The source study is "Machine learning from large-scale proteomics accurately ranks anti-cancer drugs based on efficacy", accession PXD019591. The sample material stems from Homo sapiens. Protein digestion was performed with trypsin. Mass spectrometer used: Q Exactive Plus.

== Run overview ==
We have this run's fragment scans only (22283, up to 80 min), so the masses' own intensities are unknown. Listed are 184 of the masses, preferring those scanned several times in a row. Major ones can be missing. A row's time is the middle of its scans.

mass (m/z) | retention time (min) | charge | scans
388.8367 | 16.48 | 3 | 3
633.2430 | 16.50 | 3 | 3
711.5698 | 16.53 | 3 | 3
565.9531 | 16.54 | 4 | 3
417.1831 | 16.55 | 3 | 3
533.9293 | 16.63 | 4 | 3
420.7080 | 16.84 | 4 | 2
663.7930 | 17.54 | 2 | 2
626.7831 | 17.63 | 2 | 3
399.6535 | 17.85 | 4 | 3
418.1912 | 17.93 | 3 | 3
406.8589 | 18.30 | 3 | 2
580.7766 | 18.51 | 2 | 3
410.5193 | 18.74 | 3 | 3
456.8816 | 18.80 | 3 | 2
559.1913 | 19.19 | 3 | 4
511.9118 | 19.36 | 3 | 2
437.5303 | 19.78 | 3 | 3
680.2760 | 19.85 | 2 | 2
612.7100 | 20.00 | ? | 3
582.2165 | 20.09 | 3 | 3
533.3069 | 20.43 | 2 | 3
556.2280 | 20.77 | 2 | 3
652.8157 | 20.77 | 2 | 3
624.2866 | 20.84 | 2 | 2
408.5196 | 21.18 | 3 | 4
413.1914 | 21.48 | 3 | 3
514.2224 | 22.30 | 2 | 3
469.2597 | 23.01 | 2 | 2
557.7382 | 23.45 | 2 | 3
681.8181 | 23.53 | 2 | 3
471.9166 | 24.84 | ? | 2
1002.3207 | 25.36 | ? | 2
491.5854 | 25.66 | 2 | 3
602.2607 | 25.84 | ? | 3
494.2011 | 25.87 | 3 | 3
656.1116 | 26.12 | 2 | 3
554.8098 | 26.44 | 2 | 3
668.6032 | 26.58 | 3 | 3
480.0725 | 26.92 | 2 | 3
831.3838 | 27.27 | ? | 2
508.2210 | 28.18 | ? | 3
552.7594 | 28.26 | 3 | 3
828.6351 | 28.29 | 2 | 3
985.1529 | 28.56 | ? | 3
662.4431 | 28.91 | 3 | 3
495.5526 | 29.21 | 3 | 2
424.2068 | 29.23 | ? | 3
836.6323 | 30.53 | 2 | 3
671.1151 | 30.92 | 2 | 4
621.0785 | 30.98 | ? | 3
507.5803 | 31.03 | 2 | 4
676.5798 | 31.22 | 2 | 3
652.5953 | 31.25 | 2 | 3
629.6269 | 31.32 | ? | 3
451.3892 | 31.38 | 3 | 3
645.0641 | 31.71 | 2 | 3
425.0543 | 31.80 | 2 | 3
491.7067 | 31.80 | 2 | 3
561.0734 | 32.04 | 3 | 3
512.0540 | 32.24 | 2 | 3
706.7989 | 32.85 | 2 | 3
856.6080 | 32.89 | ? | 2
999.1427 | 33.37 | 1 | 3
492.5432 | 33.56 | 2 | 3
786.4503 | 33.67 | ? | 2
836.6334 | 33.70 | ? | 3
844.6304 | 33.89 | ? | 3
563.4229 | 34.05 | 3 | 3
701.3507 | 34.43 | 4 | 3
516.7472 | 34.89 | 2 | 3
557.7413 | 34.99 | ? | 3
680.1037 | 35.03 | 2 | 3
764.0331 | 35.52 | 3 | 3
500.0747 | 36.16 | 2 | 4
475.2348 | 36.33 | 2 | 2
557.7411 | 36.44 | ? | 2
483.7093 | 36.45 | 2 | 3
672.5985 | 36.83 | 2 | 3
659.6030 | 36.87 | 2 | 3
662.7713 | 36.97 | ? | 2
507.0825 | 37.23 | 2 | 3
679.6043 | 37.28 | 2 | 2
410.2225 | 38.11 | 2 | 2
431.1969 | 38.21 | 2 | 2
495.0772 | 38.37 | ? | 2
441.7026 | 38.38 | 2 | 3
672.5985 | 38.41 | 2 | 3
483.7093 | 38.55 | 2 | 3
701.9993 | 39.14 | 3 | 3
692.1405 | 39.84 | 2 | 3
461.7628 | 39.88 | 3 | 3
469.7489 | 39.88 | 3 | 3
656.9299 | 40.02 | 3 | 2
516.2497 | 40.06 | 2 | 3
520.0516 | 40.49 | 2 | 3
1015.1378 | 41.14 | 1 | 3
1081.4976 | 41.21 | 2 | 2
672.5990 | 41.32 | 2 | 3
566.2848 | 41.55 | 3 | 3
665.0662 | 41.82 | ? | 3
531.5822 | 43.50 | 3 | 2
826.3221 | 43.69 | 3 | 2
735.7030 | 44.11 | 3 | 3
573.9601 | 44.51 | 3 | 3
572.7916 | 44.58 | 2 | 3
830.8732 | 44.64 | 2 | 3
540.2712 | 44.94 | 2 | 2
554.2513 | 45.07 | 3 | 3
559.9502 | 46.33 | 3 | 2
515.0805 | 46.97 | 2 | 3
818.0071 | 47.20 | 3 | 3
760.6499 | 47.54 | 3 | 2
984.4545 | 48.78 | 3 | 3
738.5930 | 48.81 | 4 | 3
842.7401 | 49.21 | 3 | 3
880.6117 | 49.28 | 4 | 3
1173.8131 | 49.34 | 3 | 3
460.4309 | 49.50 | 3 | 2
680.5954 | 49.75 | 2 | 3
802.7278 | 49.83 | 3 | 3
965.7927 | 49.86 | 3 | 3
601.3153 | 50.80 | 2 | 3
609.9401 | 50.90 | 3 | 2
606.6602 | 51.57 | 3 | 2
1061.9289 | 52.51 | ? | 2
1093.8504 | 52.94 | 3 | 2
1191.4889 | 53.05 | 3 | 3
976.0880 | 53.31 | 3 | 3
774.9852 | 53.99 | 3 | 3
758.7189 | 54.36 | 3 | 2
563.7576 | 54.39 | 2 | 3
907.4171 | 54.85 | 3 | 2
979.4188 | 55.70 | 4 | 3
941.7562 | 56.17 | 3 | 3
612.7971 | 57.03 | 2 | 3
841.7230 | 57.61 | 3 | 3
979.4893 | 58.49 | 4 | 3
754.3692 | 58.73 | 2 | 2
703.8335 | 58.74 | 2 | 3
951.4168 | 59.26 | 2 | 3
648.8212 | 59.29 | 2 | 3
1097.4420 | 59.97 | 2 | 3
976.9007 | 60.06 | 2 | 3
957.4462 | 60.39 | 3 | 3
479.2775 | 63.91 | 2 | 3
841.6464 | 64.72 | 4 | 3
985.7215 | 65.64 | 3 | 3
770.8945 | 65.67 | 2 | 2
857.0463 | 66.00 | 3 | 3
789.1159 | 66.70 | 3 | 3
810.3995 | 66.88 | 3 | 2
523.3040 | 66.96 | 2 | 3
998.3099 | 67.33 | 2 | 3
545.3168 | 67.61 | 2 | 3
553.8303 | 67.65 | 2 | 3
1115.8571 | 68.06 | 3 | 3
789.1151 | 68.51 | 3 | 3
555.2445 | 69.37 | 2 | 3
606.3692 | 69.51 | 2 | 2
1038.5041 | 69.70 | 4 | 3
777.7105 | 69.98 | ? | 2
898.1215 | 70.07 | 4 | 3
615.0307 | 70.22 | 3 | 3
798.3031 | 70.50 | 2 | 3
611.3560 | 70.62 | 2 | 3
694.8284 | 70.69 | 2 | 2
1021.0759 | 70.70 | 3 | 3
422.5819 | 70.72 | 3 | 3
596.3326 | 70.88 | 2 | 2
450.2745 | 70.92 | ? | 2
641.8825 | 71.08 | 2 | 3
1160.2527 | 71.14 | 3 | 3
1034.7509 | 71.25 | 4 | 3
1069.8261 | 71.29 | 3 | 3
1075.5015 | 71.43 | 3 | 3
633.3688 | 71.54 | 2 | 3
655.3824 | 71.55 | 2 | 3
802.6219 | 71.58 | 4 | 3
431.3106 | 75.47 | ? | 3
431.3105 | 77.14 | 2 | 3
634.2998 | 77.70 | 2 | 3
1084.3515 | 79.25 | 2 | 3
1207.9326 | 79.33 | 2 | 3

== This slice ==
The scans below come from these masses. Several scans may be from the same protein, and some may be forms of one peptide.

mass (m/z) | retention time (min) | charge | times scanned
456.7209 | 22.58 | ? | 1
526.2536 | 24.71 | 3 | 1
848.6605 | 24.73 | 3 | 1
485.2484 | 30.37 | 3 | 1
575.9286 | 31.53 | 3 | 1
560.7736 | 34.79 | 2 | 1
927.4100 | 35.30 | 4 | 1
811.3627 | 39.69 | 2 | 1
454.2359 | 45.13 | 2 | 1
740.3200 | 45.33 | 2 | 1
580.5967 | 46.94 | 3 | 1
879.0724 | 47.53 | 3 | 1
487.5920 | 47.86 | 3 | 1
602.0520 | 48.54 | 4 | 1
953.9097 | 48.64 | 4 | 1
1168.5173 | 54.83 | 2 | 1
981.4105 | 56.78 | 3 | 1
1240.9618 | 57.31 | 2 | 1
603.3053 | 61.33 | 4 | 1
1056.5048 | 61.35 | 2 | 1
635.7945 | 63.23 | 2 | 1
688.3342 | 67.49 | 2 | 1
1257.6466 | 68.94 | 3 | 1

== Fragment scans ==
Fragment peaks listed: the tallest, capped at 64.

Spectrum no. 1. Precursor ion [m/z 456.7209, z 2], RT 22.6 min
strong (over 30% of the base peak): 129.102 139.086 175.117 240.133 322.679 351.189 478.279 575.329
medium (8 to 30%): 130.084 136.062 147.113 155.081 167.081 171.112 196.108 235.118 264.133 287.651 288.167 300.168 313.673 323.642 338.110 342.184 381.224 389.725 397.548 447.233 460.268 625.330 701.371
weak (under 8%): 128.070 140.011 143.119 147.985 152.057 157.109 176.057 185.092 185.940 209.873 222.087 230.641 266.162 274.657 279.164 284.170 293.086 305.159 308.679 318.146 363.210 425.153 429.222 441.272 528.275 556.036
Possible peptides:
1. LGS[Phospho]PPPHK | confident
Peaks accounted for: 147.113: y_1 +K, 284.170: y_2 +H, 381.224: y_3 +P, 478.279: y_4 +P, 575.329: y_5 +P, 288.167: y_5++, 171.112: b_2 +LG, 338.110: b_3 +S[Phospho], 129.102: y_1-H2O, 130.084: y_1-NH3, 266.162: y_2-H2O, 363.210: y_3-H2O, 460.268: y_4-H2O, 322.679: y_6-H3PO4++, 701.371: y_7-H3PO4, 351.189: y_7-H3PO4++, 240.133: b_3-H3PO4, 143.119: a_2, 235.118: int. PH, 429.222: int. PPPH

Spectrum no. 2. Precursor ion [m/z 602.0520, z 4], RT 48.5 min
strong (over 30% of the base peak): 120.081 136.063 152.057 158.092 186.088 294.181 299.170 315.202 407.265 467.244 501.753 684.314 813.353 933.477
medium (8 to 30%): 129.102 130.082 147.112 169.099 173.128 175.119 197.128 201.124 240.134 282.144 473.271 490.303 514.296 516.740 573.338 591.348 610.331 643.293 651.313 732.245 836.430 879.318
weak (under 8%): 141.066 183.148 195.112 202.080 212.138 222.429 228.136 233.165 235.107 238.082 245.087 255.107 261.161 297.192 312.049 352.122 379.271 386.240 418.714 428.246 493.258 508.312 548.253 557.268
Possible peptides:
1. NALPPVLTTVNGQS[Phospho]PPEHSAPAK | confident
Peaks accounted for: 147.112: y_1 +K, 315.202: y_3 +PA, 386.240: y_4 +A, 473.271: y_5 +S, 610.331: y_6 +H, 836.430: y_8 +PE, 418.714: y_8++, 933.477: y_9 +P, 467.244: y_9++, 186.088: b_2 +NA, 299.170: b_3 +L, 129.102: y_1-H2O, 201.124: y_2-NH3, 297.192: y_3-H2O, 228.136: y_5-H2O++, 501.753: y_10-H3PO4++, 651.313: y_13-H3PO4++, 282.144: b_3-NH3, 158.092: a_2, 195.112: int. PP, 197.128: int. PV, 240.134: int. APA, 294.181: int. PPV, 407.265: int. LPPV, 508.312: int. PPVLT

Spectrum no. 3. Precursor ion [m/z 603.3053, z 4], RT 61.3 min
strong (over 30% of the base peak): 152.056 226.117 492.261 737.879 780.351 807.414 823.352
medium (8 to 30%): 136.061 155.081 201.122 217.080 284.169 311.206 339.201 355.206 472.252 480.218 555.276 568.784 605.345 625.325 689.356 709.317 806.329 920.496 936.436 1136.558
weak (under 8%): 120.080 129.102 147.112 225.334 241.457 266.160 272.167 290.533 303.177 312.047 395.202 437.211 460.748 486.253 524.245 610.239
Possible peptides:
1. [Carbamyl]-AVEHLDDLPGALSELSDLHAHK | likely
Peaks accounted for: 147.112: y_1 +K, 284.169: y_2 +H, 355.206: y_3 +A, 492.261: y_4 +H, 605.345: y_5 +L, 303.177: y_5++, 807.414: y_7 +SD, 920.496: y_8 +L, 460.748: y_8++, 1136.558: y_10 +SE, 568.784: y_10++, 625.325: y_11++ +L, 689.356: y_13++ +GA, 737.879: y_14++ +P, 480.218: b_4, 823.352: b_7 +LDD, 936.436: b_8 +L, 129.102: y_1-H2O, 266.160: y_2-H2O, 395.202: y_7-H2O++, 155.081: int. PG, 201.122: int. LS, 217.080: int. SE, 226.117: int. PGA, 339.201: int. LPGA, 437.211: int. DLHA, 555.276: int. PGALSE

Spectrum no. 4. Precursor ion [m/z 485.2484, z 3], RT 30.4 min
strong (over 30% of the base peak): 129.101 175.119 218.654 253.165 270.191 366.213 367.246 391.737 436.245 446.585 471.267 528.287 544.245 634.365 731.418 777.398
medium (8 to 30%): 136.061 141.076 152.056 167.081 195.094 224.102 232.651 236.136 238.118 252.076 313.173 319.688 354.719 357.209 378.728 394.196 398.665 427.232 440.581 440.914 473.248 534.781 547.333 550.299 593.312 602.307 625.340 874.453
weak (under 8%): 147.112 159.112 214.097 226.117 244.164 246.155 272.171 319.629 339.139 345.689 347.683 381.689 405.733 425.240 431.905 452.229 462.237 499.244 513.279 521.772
Possible peptides:
1. LRPPPTS[Phospho]PGPQAR | probable
2. LRPPPT[Phospho]SPGPQAR | unlikely
These differ only in where the modification sits.
Fragments explained for the leading candidate: 175.119: y_1 +R, 246.155: y_2 +A, 471.267: y_4 +PQ, 236.136: y_4++, 528.287: y_5 +G, 625.340: y_6 +P, 313.173: y_6++, 544.245: y_10++, 270.191: b_2 +LR, 367.246: b_3 +P, 232.651: b_4++ +P, 347.683: y_7-H3PO4++, 253.165: b_2-NH3, 272.171: b_5-H2O++, 731.418: b_7-H3PO4, 366.213: b_7-H3PO4++, 226.117: int. PQ

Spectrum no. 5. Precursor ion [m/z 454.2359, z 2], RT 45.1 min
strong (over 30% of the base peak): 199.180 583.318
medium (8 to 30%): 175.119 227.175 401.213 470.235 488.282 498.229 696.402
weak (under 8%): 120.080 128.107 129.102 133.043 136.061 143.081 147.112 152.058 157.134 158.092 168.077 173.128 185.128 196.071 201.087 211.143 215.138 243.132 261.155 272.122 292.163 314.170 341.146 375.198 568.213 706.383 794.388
Possible peptides:
1. ILLS[Phospho]PER | confident
Peaks accounted for: 175.119: y_1 +R, 401.213: y_3 +PE, 568.213: y_4 +S[Phospho], 227.175: b_2 +IL, 158.092: y_1-NH3, 470.235: y_4-H3PO4, 583.318: y_5-H3PO4, 292.163: y_5-H3PO4++, 696.402: y_6-H3PO4, 199.180: a_2

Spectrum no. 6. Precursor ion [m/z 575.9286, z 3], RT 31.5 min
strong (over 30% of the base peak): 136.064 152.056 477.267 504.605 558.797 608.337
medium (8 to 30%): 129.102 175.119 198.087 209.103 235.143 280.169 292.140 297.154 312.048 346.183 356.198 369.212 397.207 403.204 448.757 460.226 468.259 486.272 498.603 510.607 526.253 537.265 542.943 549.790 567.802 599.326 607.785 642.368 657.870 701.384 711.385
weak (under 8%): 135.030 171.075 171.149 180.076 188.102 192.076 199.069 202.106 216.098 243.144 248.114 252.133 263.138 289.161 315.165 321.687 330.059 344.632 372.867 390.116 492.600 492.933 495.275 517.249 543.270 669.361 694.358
Possible peptides:
1. [Acetyl]-M[Oxidation]AAVAAT[Phospho]AAAKGNGGGGGR | unlikely
Peaks accounted for: 175.119: y_1 +R, 289.161: y_3 +GG, 346.183: y_4 +G, 403.204: y_5 +G, 202.106: y_5++, 460.226: y_6 +G, 543.270: prec-H3PO4+++

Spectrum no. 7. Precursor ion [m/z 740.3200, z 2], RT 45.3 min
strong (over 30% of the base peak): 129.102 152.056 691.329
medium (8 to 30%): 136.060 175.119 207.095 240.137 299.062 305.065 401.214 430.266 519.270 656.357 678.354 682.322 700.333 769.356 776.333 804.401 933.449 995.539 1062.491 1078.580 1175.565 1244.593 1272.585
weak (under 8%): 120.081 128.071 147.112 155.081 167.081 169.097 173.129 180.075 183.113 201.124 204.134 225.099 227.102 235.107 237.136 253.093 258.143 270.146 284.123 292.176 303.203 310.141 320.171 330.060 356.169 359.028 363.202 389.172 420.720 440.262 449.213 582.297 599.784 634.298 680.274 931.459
Possible peptides:
1. HS[Phospho]LEEGLDMVNR | confident
Peaks accounted for: 175.119: y_1 +R, 519.270: y_4 +MVN, 634.298: y_5 +D, 804.401: y_7 +GL, 933.449: y_8 +E, 1062.491: y_9 +E, 1175.565: y_10 +L, 305.065: b_2 +HS[Phospho], 1244.593: y_11-H3PO4, 320.171: b_3-H3PO4, 449.213: b_4-H3PO4, 691.329: prec-H3PO4++

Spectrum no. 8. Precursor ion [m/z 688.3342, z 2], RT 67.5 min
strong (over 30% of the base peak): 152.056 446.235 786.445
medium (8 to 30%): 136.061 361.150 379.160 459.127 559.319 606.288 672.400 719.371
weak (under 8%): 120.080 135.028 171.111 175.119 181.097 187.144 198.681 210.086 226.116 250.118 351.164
Possible peptides:
1. [Gln->pyro-Glu]-QS[Phospho]PTLNLLPSSR | probable
2. [Gln->pyro-Glu]-QSPT[Phospho]LNLLPSSR | unlikely
These differ only in where the modification sits.
Fragments explained for the leading candidate: 175.119: y_1 +R, 446.235: y_4 +PSS, 559.319: y_5 +L, 672.400: y_6 +L, 786.445: y_7 +N, 379.160: b_4-H3PO4, 459.127: b_4-H2O, 606.288: b_6-H3PO4, 719.371: b_7-H3PO4

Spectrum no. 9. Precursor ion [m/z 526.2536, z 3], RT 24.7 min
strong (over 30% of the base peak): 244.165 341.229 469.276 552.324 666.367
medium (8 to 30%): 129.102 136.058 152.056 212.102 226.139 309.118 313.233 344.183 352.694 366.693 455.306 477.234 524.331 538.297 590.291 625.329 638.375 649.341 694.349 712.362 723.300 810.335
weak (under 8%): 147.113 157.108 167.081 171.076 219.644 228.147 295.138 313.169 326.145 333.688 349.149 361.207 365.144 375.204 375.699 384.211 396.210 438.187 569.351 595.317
Possible peptides:
1. RALPNNTSSS[Phospho]PQPK | probable
Peaks accounted for: 147.113: y_1 +K, 244.165: y_2 +P, 469.276: y_4 +PQ, 723.300: y_6 +SS[Phospho], 810.335: y_7 +S, 228.147: b_2 +RA, 341.229: b_3 +L, 219.644: b_4++ +P, 552.324: b_5 +N, 666.367: b_6 +N, 333.688: b_6++, 384.211: b_7++ +T, 129.102: y_1-H2O, 538.297: y_5-H3PO4, 625.329: y_6-H3PO4, 313.169: y_6-H3PO4++, 712.362: y_7-H3PO4, 649.341: b_6-NH3, 375.204: b_7-H2O++, 375.699: b_7-NH3++, 313.233: a_3, 524.331: a_5, 638.375: a_6, 212.102: int. PN, 326.145: int. PNN

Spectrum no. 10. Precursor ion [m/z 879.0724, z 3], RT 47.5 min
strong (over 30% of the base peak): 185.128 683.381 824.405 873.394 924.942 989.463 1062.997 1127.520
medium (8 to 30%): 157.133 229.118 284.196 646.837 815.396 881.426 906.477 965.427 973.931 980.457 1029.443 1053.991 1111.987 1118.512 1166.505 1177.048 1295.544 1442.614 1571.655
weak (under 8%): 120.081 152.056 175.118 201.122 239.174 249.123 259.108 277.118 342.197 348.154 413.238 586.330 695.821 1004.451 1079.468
Possible peptides:
1. ALVEFESNPEETREPGS[Phospho]PPSVQR | confident
Peaks accounted for: 175.118: y_1 +R, 586.330: y_5, 683.381: y_6 +P, 342.197: y_6++, 1004.451: y_9 +PGS[Phospho], 695.821: y_12++ +TRE, 873.394: y_15++ +PEE, 973.931: y_17++ +SN, 1111.987: y_19++ +FE, 185.128: b_2 +AL, 284.196: b_3 +V, 413.238: b_4 +E, 906.477: y_9-H3PO4, 646.837: y_12-H3PO4++, 824.405: y_15-H3PO4++, 881.426: y_16-H3PO4++, 924.942: y_17-H3PO4++, 989.463: y_18-H3PO4++, 1029.443: y_18-H2O++, 1062.997: y_19-H3PO4++, 1127.520: y_20-H3PO4++, 1177.048: y_21-H3PO4++, 157.133: a_2, 201.122: int. VE-CO, 229.118: int. VE, 249.123: int. EF-CO, 259.108: int. EF-H2O, 277.118: int. EF, 120.081: F immonium

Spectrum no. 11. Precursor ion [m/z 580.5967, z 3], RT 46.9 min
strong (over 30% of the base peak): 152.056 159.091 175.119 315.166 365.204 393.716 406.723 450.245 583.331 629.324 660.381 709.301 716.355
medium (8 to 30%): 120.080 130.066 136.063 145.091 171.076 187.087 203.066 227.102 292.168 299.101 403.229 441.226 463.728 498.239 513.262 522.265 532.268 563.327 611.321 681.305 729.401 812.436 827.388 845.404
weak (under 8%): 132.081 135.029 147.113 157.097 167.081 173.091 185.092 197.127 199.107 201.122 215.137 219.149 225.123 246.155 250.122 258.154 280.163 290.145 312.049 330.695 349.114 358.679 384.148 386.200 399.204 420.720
Possible peptides:
1. TRNS[Phospho]GIWESPELDR | probable
2. T[Phospho]RNSGIWESPELDR | unlikely
These differ only in where the modification sits.
Fragments explained for the leading candidate: 175.119: y_1 +R, 290.145: y_2 +D, 403.229: y_3 +L, 532.268: y_4 +E, 629.324: y_5 +P, 315.166: y_5++, 716.355: y_6 +S, 358.679: y_6++, 845.404: y_7 +E, 258.154: b_2 +TR, 709.301: b_6, 386.200: y_3-NH3, 827.388: y_7-H2O, 498.239: b_5-H3PO4, 611.321: b_6-H3PO4, 399.204: b_7-H3PO4++, 463.728: b_8-H3PO4++, 681.305: a_6, 157.097: int. SP-CO, 167.081: int. SP-H2O, 185.092: int. SP, 199.107: int. PE-CO, 227.102: int. PE, 159.091: W immonium

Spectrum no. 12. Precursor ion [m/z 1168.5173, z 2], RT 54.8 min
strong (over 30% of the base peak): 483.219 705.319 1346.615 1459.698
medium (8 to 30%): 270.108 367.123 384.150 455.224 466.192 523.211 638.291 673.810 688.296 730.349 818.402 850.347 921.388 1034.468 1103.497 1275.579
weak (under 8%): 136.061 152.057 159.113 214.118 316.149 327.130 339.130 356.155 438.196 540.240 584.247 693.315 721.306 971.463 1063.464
Possible peptides: unknown

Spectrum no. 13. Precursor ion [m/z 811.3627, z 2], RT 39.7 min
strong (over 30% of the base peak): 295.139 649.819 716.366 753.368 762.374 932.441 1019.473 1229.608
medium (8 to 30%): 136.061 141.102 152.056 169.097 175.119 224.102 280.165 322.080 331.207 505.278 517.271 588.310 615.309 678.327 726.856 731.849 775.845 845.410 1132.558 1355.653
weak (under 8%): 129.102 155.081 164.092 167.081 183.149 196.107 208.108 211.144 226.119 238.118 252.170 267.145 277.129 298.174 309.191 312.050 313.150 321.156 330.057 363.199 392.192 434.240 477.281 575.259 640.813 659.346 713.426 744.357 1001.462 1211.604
Possible peptides:
1. APGS[Phospho]PLSSEGAAGEGVR | confident
Peaks accounted for: 175.119: y_1 +R, 331.207: y_3 +GV, 517.271: y_5 +GE, 588.310: y_6 +A, 659.346: y_7 +A, 716.366: y_8 +G, 845.410: y_9 +E, 932.441: y_10 +S, 1019.473: y_11 +S, 1132.558: y_12 +L, 1229.608: y_13 +P, 615.309: y_13++, 775.845: y_16++ +PGS[Phospho], 169.097: b_2 +AP, 226.119: b_3 +G, 1001.462: y_11-H2O, 1211.604: y_13-H2O, 649.819: y_14-H3PO4++, 1355.653: y_15-H3PO4, 678.327: y_15-H3PO4++, 726.856: y_16-H3PO4++, 208.108: b_3-H2O, 295.139: b_4-H3PO4, 392.192: b_5-H3PO4, 505.278: b_6-H3PO4, 141.102: a_2, 762.374: prec-H3PO4++, 155.081: int. PG, 183.149: int. PL-CO, 211.144: int. PL, 280.165: int. PLS-H2O, 298.174: int. PLS, 322.080: int. PGS[Phospho]

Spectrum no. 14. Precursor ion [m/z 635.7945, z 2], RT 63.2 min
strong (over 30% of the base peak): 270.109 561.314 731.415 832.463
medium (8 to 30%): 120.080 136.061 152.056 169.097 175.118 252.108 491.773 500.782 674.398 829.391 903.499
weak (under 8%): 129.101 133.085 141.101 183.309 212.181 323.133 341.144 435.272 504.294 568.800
Possible peptides:
1. DGPATGLGS[Phospho]FLR | confident
Peaks accounted for: 175.118: y_1 +R, 435.272: y_3 +FL, 829.391: y_7, 270.109: b_3 +DGP, 341.144: b_4 +A, 504.294: y_4-H3PO4, 561.314: y_5-H3PO4, 674.398: y_6-H3PO4, 731.415: y_7-H3PO4, 832.463: y_8-H3PO4, 903.499: y_9-H3PO4, 500.782: y_10-H3PO4++, 323.133: b_4-H2O, 141.101: int. PA-CO, 169.097: int. PA, 120.080: F immonium

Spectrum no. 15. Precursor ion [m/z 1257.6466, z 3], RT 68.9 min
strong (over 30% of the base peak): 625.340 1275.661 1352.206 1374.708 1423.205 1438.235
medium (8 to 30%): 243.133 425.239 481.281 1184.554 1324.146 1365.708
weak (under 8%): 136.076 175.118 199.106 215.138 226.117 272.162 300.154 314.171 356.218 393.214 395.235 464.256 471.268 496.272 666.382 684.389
Relative to scan 4, this peptide measures about 2317.19 Da heavier. The peaks in common include that scan's y_1, y_4 and y_6.
Possible peptides:
1. LELASLGLGAPTPPSGLSQGPTSWLRPPPTS[Phospho]PGPQAR | likely
2. LELASLGLGAPTPPSGLSQGPTSWLRPPPT[Phospho]SPGPQAR | unlikely
These differ only in where the modification sits.
Fragments explained for the leading candidate: 175.118: y_1 +R, 471.268: y_4 +PQA, 625.340: y_6 +PG, 1184.554: y_11, 243.133: b_2 +LE, 356.218: b_3 +L, 684.389: b_7, 1275.661: y_25-H3PO4++, 1374.708: y_27-H3PO4++, 496.272: b_5-H2O, 666.382: b_7-H2O, 215.138: a_2, 199.106: int. PT, 226.117: int. PQ, 272.162: int. LAS, 314.171: int. ELA, 393.214: int. PTPP

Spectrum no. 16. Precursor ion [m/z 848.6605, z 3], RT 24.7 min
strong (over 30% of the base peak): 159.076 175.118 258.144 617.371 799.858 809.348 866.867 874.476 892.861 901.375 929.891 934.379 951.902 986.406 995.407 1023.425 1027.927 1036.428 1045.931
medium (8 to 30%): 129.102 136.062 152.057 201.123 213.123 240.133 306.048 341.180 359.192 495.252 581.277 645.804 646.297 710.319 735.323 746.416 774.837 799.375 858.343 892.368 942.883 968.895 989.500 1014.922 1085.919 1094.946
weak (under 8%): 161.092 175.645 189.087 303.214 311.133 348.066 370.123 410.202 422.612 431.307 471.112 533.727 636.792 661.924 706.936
Possible peptides:
1. TGVTSTS[Phospho]DS[Phospho]EEEGDDQEGEKKR | possible
2. TGVTS[Phospho]TSDS[Phospho]EEEGDDQEGEKKR | unlikely
3. TGVTST[Phospho]SDS[Phospho]EEEGDDQEGEKKR | unlikely
These differ only in where the modification sits.
Fragments explained for the leading candidate: 175.118: y_1 +R, 303.214: y_2 +K, 431.307: y_3 +K, 617.371: y_5 +GE, 746.416: y_6 +E, 874.476: y_7 +Q, 989.500: y_8 +D, 495.252: y_8++, 581.277: y_10++ +GD, 645.804: y_11++ +E, 710.319: y_12++ +E, 774.837: y_13++ +E, 858.343: y_14++ +S[Phospho], 159.076: b_2 +TG, 258.144: b_3 +V, 359.192: b_4 +T, 636.792: y_11-H2O++, 809.348: y_14-H3PO4++, 866.867: y_15-H3PO4++, 240.133: b_3-H2O, 341.180: b_4-H2O, 471.112: int. STS[Phospho]D

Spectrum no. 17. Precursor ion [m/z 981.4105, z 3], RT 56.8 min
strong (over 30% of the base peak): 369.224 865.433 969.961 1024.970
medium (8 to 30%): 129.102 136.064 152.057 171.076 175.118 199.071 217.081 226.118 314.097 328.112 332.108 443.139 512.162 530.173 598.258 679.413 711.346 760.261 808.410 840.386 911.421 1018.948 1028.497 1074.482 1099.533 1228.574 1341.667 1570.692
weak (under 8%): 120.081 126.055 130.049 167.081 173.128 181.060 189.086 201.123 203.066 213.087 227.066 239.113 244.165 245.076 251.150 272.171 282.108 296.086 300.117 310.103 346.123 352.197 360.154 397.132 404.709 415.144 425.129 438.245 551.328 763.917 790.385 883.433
Possible peptides:
1. ESEDSETQPFDTHLEAYGPC[Carbamidomethyl]LS[Phospho]PPR | confident
Peaks accounted for: 175.118: y_1 +R, 272.171: y_2 +P, 369.224: y_3 +P, 1018.948: y_17++, 217.081: b_2 +ES, 346.123: b_3 +E, 352.197: y_3-NH3, 438.245: y_4-H3PO4, 551.328: y_5-H3PO4, 808.410: y_7-H3PO4, 404.709: y_7-H3PO4++, 865.433: y_8-H3PO4, 1028.497: y_9-H3PO4, 1099.533: y_10-H3PO4, 1228.574: y_11-H3PO4, 1341.667: y_12-H3PO4, 790.385: y_14-H3PO4++, 969.961: y_17-H3PO4++, 199.071: b_2-H2O, 328.112: b_3-H2O, 443.139: b_4-H2O, 530.173: b_5-H2O, 760.261: b_7-H2O, 189.086: a_2, 203.066: int. DS, 226.118: int. QP, 227.066: int. ED-H2O, 239.113: int. TH, 245.076: int. ED, 251.150: int. HL, 314.097: int. SED-H2O, 332.108: int. SED, 360.154: int. PFD, 598.258: int. PFDTH, 711.346: int. PFDTHL, 120.081: F immonium

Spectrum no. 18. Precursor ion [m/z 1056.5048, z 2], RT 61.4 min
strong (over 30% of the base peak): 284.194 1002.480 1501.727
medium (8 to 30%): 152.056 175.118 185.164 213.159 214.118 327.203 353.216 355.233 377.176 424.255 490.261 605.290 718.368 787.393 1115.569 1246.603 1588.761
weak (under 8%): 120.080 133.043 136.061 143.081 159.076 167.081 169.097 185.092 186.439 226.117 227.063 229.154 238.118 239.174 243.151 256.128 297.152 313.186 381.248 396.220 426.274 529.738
Possible peptides:
1. LVAAASPSAMLSQS[Phospho]LDLSDR | probable
2. LVAAASPSAMLS[Phospho]QSLDLSDR | unlikely
These differ only in where the modification sits.
Fragments explained for the leading candidate: 175.118: y_1 +R, 377.176: y_3 +SD, 490.261: y_4 +L, 605.290: y_5 +D, 718.368: y_6 +L, 213.159: b_2 +LV, 284.194: b_3 +A, 355.233: b_4 +A, 426.274: b_5 +A, 787.393: y_7-H3PO4, 1002.480: y_9-H3PO4, 1115.569: y_10-H3PO4, 1246.603: y_11-H3PO4, 1501.727: y_14-H3PO4, 1588.761: y_15-H3PO4, 185.164: a_2, 143.081: int. AA, 159.076: int. AS, 167.081: int. SP-H2O, 185.092: int. SP, 214.118: int. AAA, 238.118: int. ASP-H2O, 256.128: int. ASP, 313.186: int. VAAA

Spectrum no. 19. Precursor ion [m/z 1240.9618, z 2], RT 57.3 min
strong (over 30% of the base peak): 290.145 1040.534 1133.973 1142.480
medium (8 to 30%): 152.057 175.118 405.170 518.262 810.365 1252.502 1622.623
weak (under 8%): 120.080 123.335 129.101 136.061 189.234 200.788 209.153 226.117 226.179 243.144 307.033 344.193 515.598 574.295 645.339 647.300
Possible peptides:
1. KNTFT[Phospho]AWSDEES[Phospho]DYEIDDR | possible
2. KNTFTAWS[Phospho]DEES[Phospho]DYEIDDR | possible
These differ only in where the modification sits.
Fragments explained for the leading candidate: 175.118: y_1 +R, 290.145: y_2 +D, 405.170: y_3 +D, 518.262: y_4 +I, 647.300: y_5 +E, 810.365: y_6 +Y, 243.144: b_2 +KN, 344.193: b_3 +T, 1252.502: y_10-H3PO4, 226.117: b_2-NH3, 574.295: b_5-H3PO4, 645.339: b_6-H3PO4, 120.080: F immonium

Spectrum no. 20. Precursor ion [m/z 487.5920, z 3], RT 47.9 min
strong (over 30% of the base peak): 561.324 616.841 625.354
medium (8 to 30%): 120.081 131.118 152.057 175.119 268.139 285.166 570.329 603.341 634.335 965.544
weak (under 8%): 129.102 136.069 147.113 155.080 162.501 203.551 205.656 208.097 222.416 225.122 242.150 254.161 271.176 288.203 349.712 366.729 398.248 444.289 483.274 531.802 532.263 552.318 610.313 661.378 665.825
Possible peptides:
1. LQRPPS[Phospho]VDSIIR | probable
Peaks accounted for: 175.119: y_1 +R, 288.203: y_2 +I, 603.341: y_5 +DSI, 532.263: y_9++, 610.313: y_10++ +R, 242.150: b_2 +LQ, 398.248: b_3 +R, 271.176: y_2-NH3, 965.544: y_9-H3PO4, 483.274: y_9-H3PO4++, 561.324: y_10-H3PO4++, 625.354: y_11-H3PO4++, 665.825: y_11-NH3++, 225.122: b_2-NH3, 661.378: b_6-H3PO4, 254.161: int. RP, 285.166: int. QR

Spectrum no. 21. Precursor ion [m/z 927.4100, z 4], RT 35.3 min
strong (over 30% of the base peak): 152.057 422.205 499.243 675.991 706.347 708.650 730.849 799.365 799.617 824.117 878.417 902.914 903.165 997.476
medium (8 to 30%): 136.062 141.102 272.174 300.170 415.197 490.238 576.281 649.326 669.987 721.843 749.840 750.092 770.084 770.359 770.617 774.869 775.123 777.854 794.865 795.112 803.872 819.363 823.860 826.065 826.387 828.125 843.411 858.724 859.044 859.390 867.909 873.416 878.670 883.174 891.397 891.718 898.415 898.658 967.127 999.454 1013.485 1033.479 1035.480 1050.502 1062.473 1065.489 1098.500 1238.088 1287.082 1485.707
Possible peptides:
1. IWDPTPSHTPAGAAT[Phospho]PGRGDTPGHAT[Phospho]PGHGGATSSAR | unlikely
2. IWDPTPSHTPAGAAT[Phospho]PGRGDT[Phospho]PGHATPGHGGATSSAR | unlikely
3. IWDPTPSHT[Phospho]PAGAATPGRGDTPGHAT[Phospho]PGHGGATSSAR | unlikely
4. IWDPT[Phospho]PSHTPAGAATPGRGDTPGHAT[Phospho]PGHGGATSSAR | unlikely
These differ only in where the modification sits.
Fragments explained for the leading candidate: 649.326: y_7, 706.347: y_8 +G, 843.411: y_9 +H, 422.205: y_9++, 997.476: y_11 +PG, 499.243: y_11++, 1062.473: y_22++, 708.650: y_22+++, 859.044: y_27+++, 891.397: y_28+++ +P, 823.860: y_34++++, 300.170: b_2 +IW, 415.197: b_3 +D, 1035.480: b_9, 1033.479: b_20++, 826.387: y_9-NH3, 490.238: y_11-H2O++, 576.281: y_13-H3PO4++, 721.843: y_16-H3PO4++, 1013.485: y_22-H3PO4++, 1485.707: b_15-H3PO4, 272.174: a_2, 902.914: prec-H3PO4++++, 824.117: y_34++++ isotope, 903.165: prec-H3PO4++++ isotope

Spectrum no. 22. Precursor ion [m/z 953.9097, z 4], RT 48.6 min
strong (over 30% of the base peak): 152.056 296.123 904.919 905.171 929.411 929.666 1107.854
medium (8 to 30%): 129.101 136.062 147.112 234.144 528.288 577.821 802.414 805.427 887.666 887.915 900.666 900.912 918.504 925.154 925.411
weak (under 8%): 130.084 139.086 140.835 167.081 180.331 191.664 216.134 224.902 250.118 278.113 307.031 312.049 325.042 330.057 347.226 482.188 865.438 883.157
Possible peptides:
1. S[Phospho]PEGEQEDRPGLHAYEKEDS[Phospho]DEVHLEELSLSK | possible
2. S[Phospho]PEGEQEDRPGLHAY[Phospho]EKEDSDEVHLEELSLSK | unlikely
These differ only in where the modification sits.
Fragments explained for the leading candidate: 147.112: y_1 +K, 234.144: y_2 +S, 347.226: y_3 +L, 805.427: y_7, 918.504: y_8 +L, 528.288: y_9++ +H, 577.821: y_10++ +V, 129.101: y_1-H2O, 130.084: y_1-NH3, 216.134: y_2-H2O, 167.081: b_2-H3PO4, 296.123: b_3-H3PO4, 482.188: b_5-H3PO4, 929.411: prec-H3PO4++++, 929.666: prec-H3PO4++++ isotope

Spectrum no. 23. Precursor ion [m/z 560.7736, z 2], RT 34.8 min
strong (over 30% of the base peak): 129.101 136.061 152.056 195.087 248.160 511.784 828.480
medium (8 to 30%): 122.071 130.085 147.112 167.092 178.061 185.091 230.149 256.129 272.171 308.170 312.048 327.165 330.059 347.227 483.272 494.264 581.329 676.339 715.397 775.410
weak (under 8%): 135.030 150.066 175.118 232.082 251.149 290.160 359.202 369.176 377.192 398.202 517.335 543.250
Possible peptides:
1. GHLS[Phospho]EGLVTK | confident
Peaks accounted for: 147.112: y_1 +K, 248.160: y_2 +T, 347.227: y_3 +V, 517.335: y_5 +GL, 195.087: b_2 +GH, 308.170: b_3 +L, 129.101: y_1-H2O, 130.085: y_1-NH3, 230.149: y_2-H2O, 715.397: y_7-H3PO4, 828.480: y_8-H3PO4, 483.272: y_9-H3PO4++, 290.160: b_3-H2O, 377.192: b_4-H3PO4, 676.339: b_7-H3PO4, 775.410: b_8-H3PO4, 167.092: a_2, 511.784: prec-H3PO4++, 251.149: int. HL

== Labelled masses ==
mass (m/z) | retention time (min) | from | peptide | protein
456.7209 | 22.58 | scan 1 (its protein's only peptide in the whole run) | LGS[Phospho]PPPHK | SWAP70 (rests on one peptide)
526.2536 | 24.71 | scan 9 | RALPNNTSSS[Phospho]PQPK | TP53
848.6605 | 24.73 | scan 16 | TGVTSTS[Phospho]DS[Phospho]EEEGDDQEGEKKR (site uncertain) | PSIP1
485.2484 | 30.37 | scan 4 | LRPPPTS[Phospho]PGPQAR (site uncertain) | TSC22D4
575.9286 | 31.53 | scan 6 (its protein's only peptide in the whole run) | [Acetyl]-M[Oxidation]AAVAAT[Phospho]AAAKGNGGGGGR (only a guess) | HACD2, if the peptide is right (rests on one peptide)
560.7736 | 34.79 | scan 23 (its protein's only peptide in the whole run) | GHLS[Phospho]EGLVTK | MAPK6 (rests on one peptide)
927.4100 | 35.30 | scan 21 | IWDPTPSHTPAGAAT[Phospho]PGRGDTPGHAT[Phospho]PGHGGATSSAR (only a guess) | SF3B1, if the peptide is right
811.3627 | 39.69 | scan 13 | APGS[Phospho]PLSSEGAAGEGVR | RCSD1
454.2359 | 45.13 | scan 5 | ILLS[Phospho]PER | POLR2A
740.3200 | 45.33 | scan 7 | HS[Phospho]LEEGLDMVNR | PABIR2
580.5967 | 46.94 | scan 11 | TRNS[Phospho]GIWESPELDR (site uncertain) | ARHGEF11
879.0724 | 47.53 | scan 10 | ALVEFESNPEETREPGS[Phospho]PPSVQR | CCDC86
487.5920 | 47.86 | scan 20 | LQRPPS[Phospho]VDSIIR | CSPP1
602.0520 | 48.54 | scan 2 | NALPPVLTTVNGQS[Phospho]PPEHSAPAK | LARP1
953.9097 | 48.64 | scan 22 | S[Phospho]PEGEQEDRPGLHAYEKEDS[Phospho]DEVHLEELSLSK (site uncertain) | LSP1
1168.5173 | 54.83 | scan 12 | no label | -
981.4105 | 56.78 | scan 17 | ESEDSETQPFDTHLEAYGPC[Carbamidomethyl]LS[Phospho]PPR | MDC1
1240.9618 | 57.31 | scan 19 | KNTFT[Phospho]AWSDEES[Phospho]DYEIDDR (site uncertain) | LARP1
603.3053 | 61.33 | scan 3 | [Carbamyl]-AVEHLDDLPGALSELSDLHAHK (uncertain) | HBA of Bos taurus (or a close relative), a contaminant, if the peptide is right
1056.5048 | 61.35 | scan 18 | LVAAASPSAMLSQS[Phospho]LDLSDR (site uncertain) | MYO9B
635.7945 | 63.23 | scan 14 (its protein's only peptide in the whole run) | DGPATGLGS[Phospho]FLR | POLE (rests on one peptide)
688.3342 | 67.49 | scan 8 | [Gln->pyro-Glu]-QS[Phospho]PTLNLLPSSR (site uncertain) | UBN2
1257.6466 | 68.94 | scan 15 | LELASLGLGAPTPPSGLSQGPTSWLRPPPTS[Phospho]PGPQAR (site uncertain) | TSC22D4

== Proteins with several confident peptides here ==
- Scans 2 and 19: 2 peptides of La-related protein 1 (LARP1, Q6PKG0). These scans cover residues 130-152 and 620-638 of its 1096 residues.
- Scans 4 and 15: 2 peptides of TSC22 domain family protein 4 (TSC22D4, Q9Y3Q8). These scans cover residues 128-164 of its 395 residues.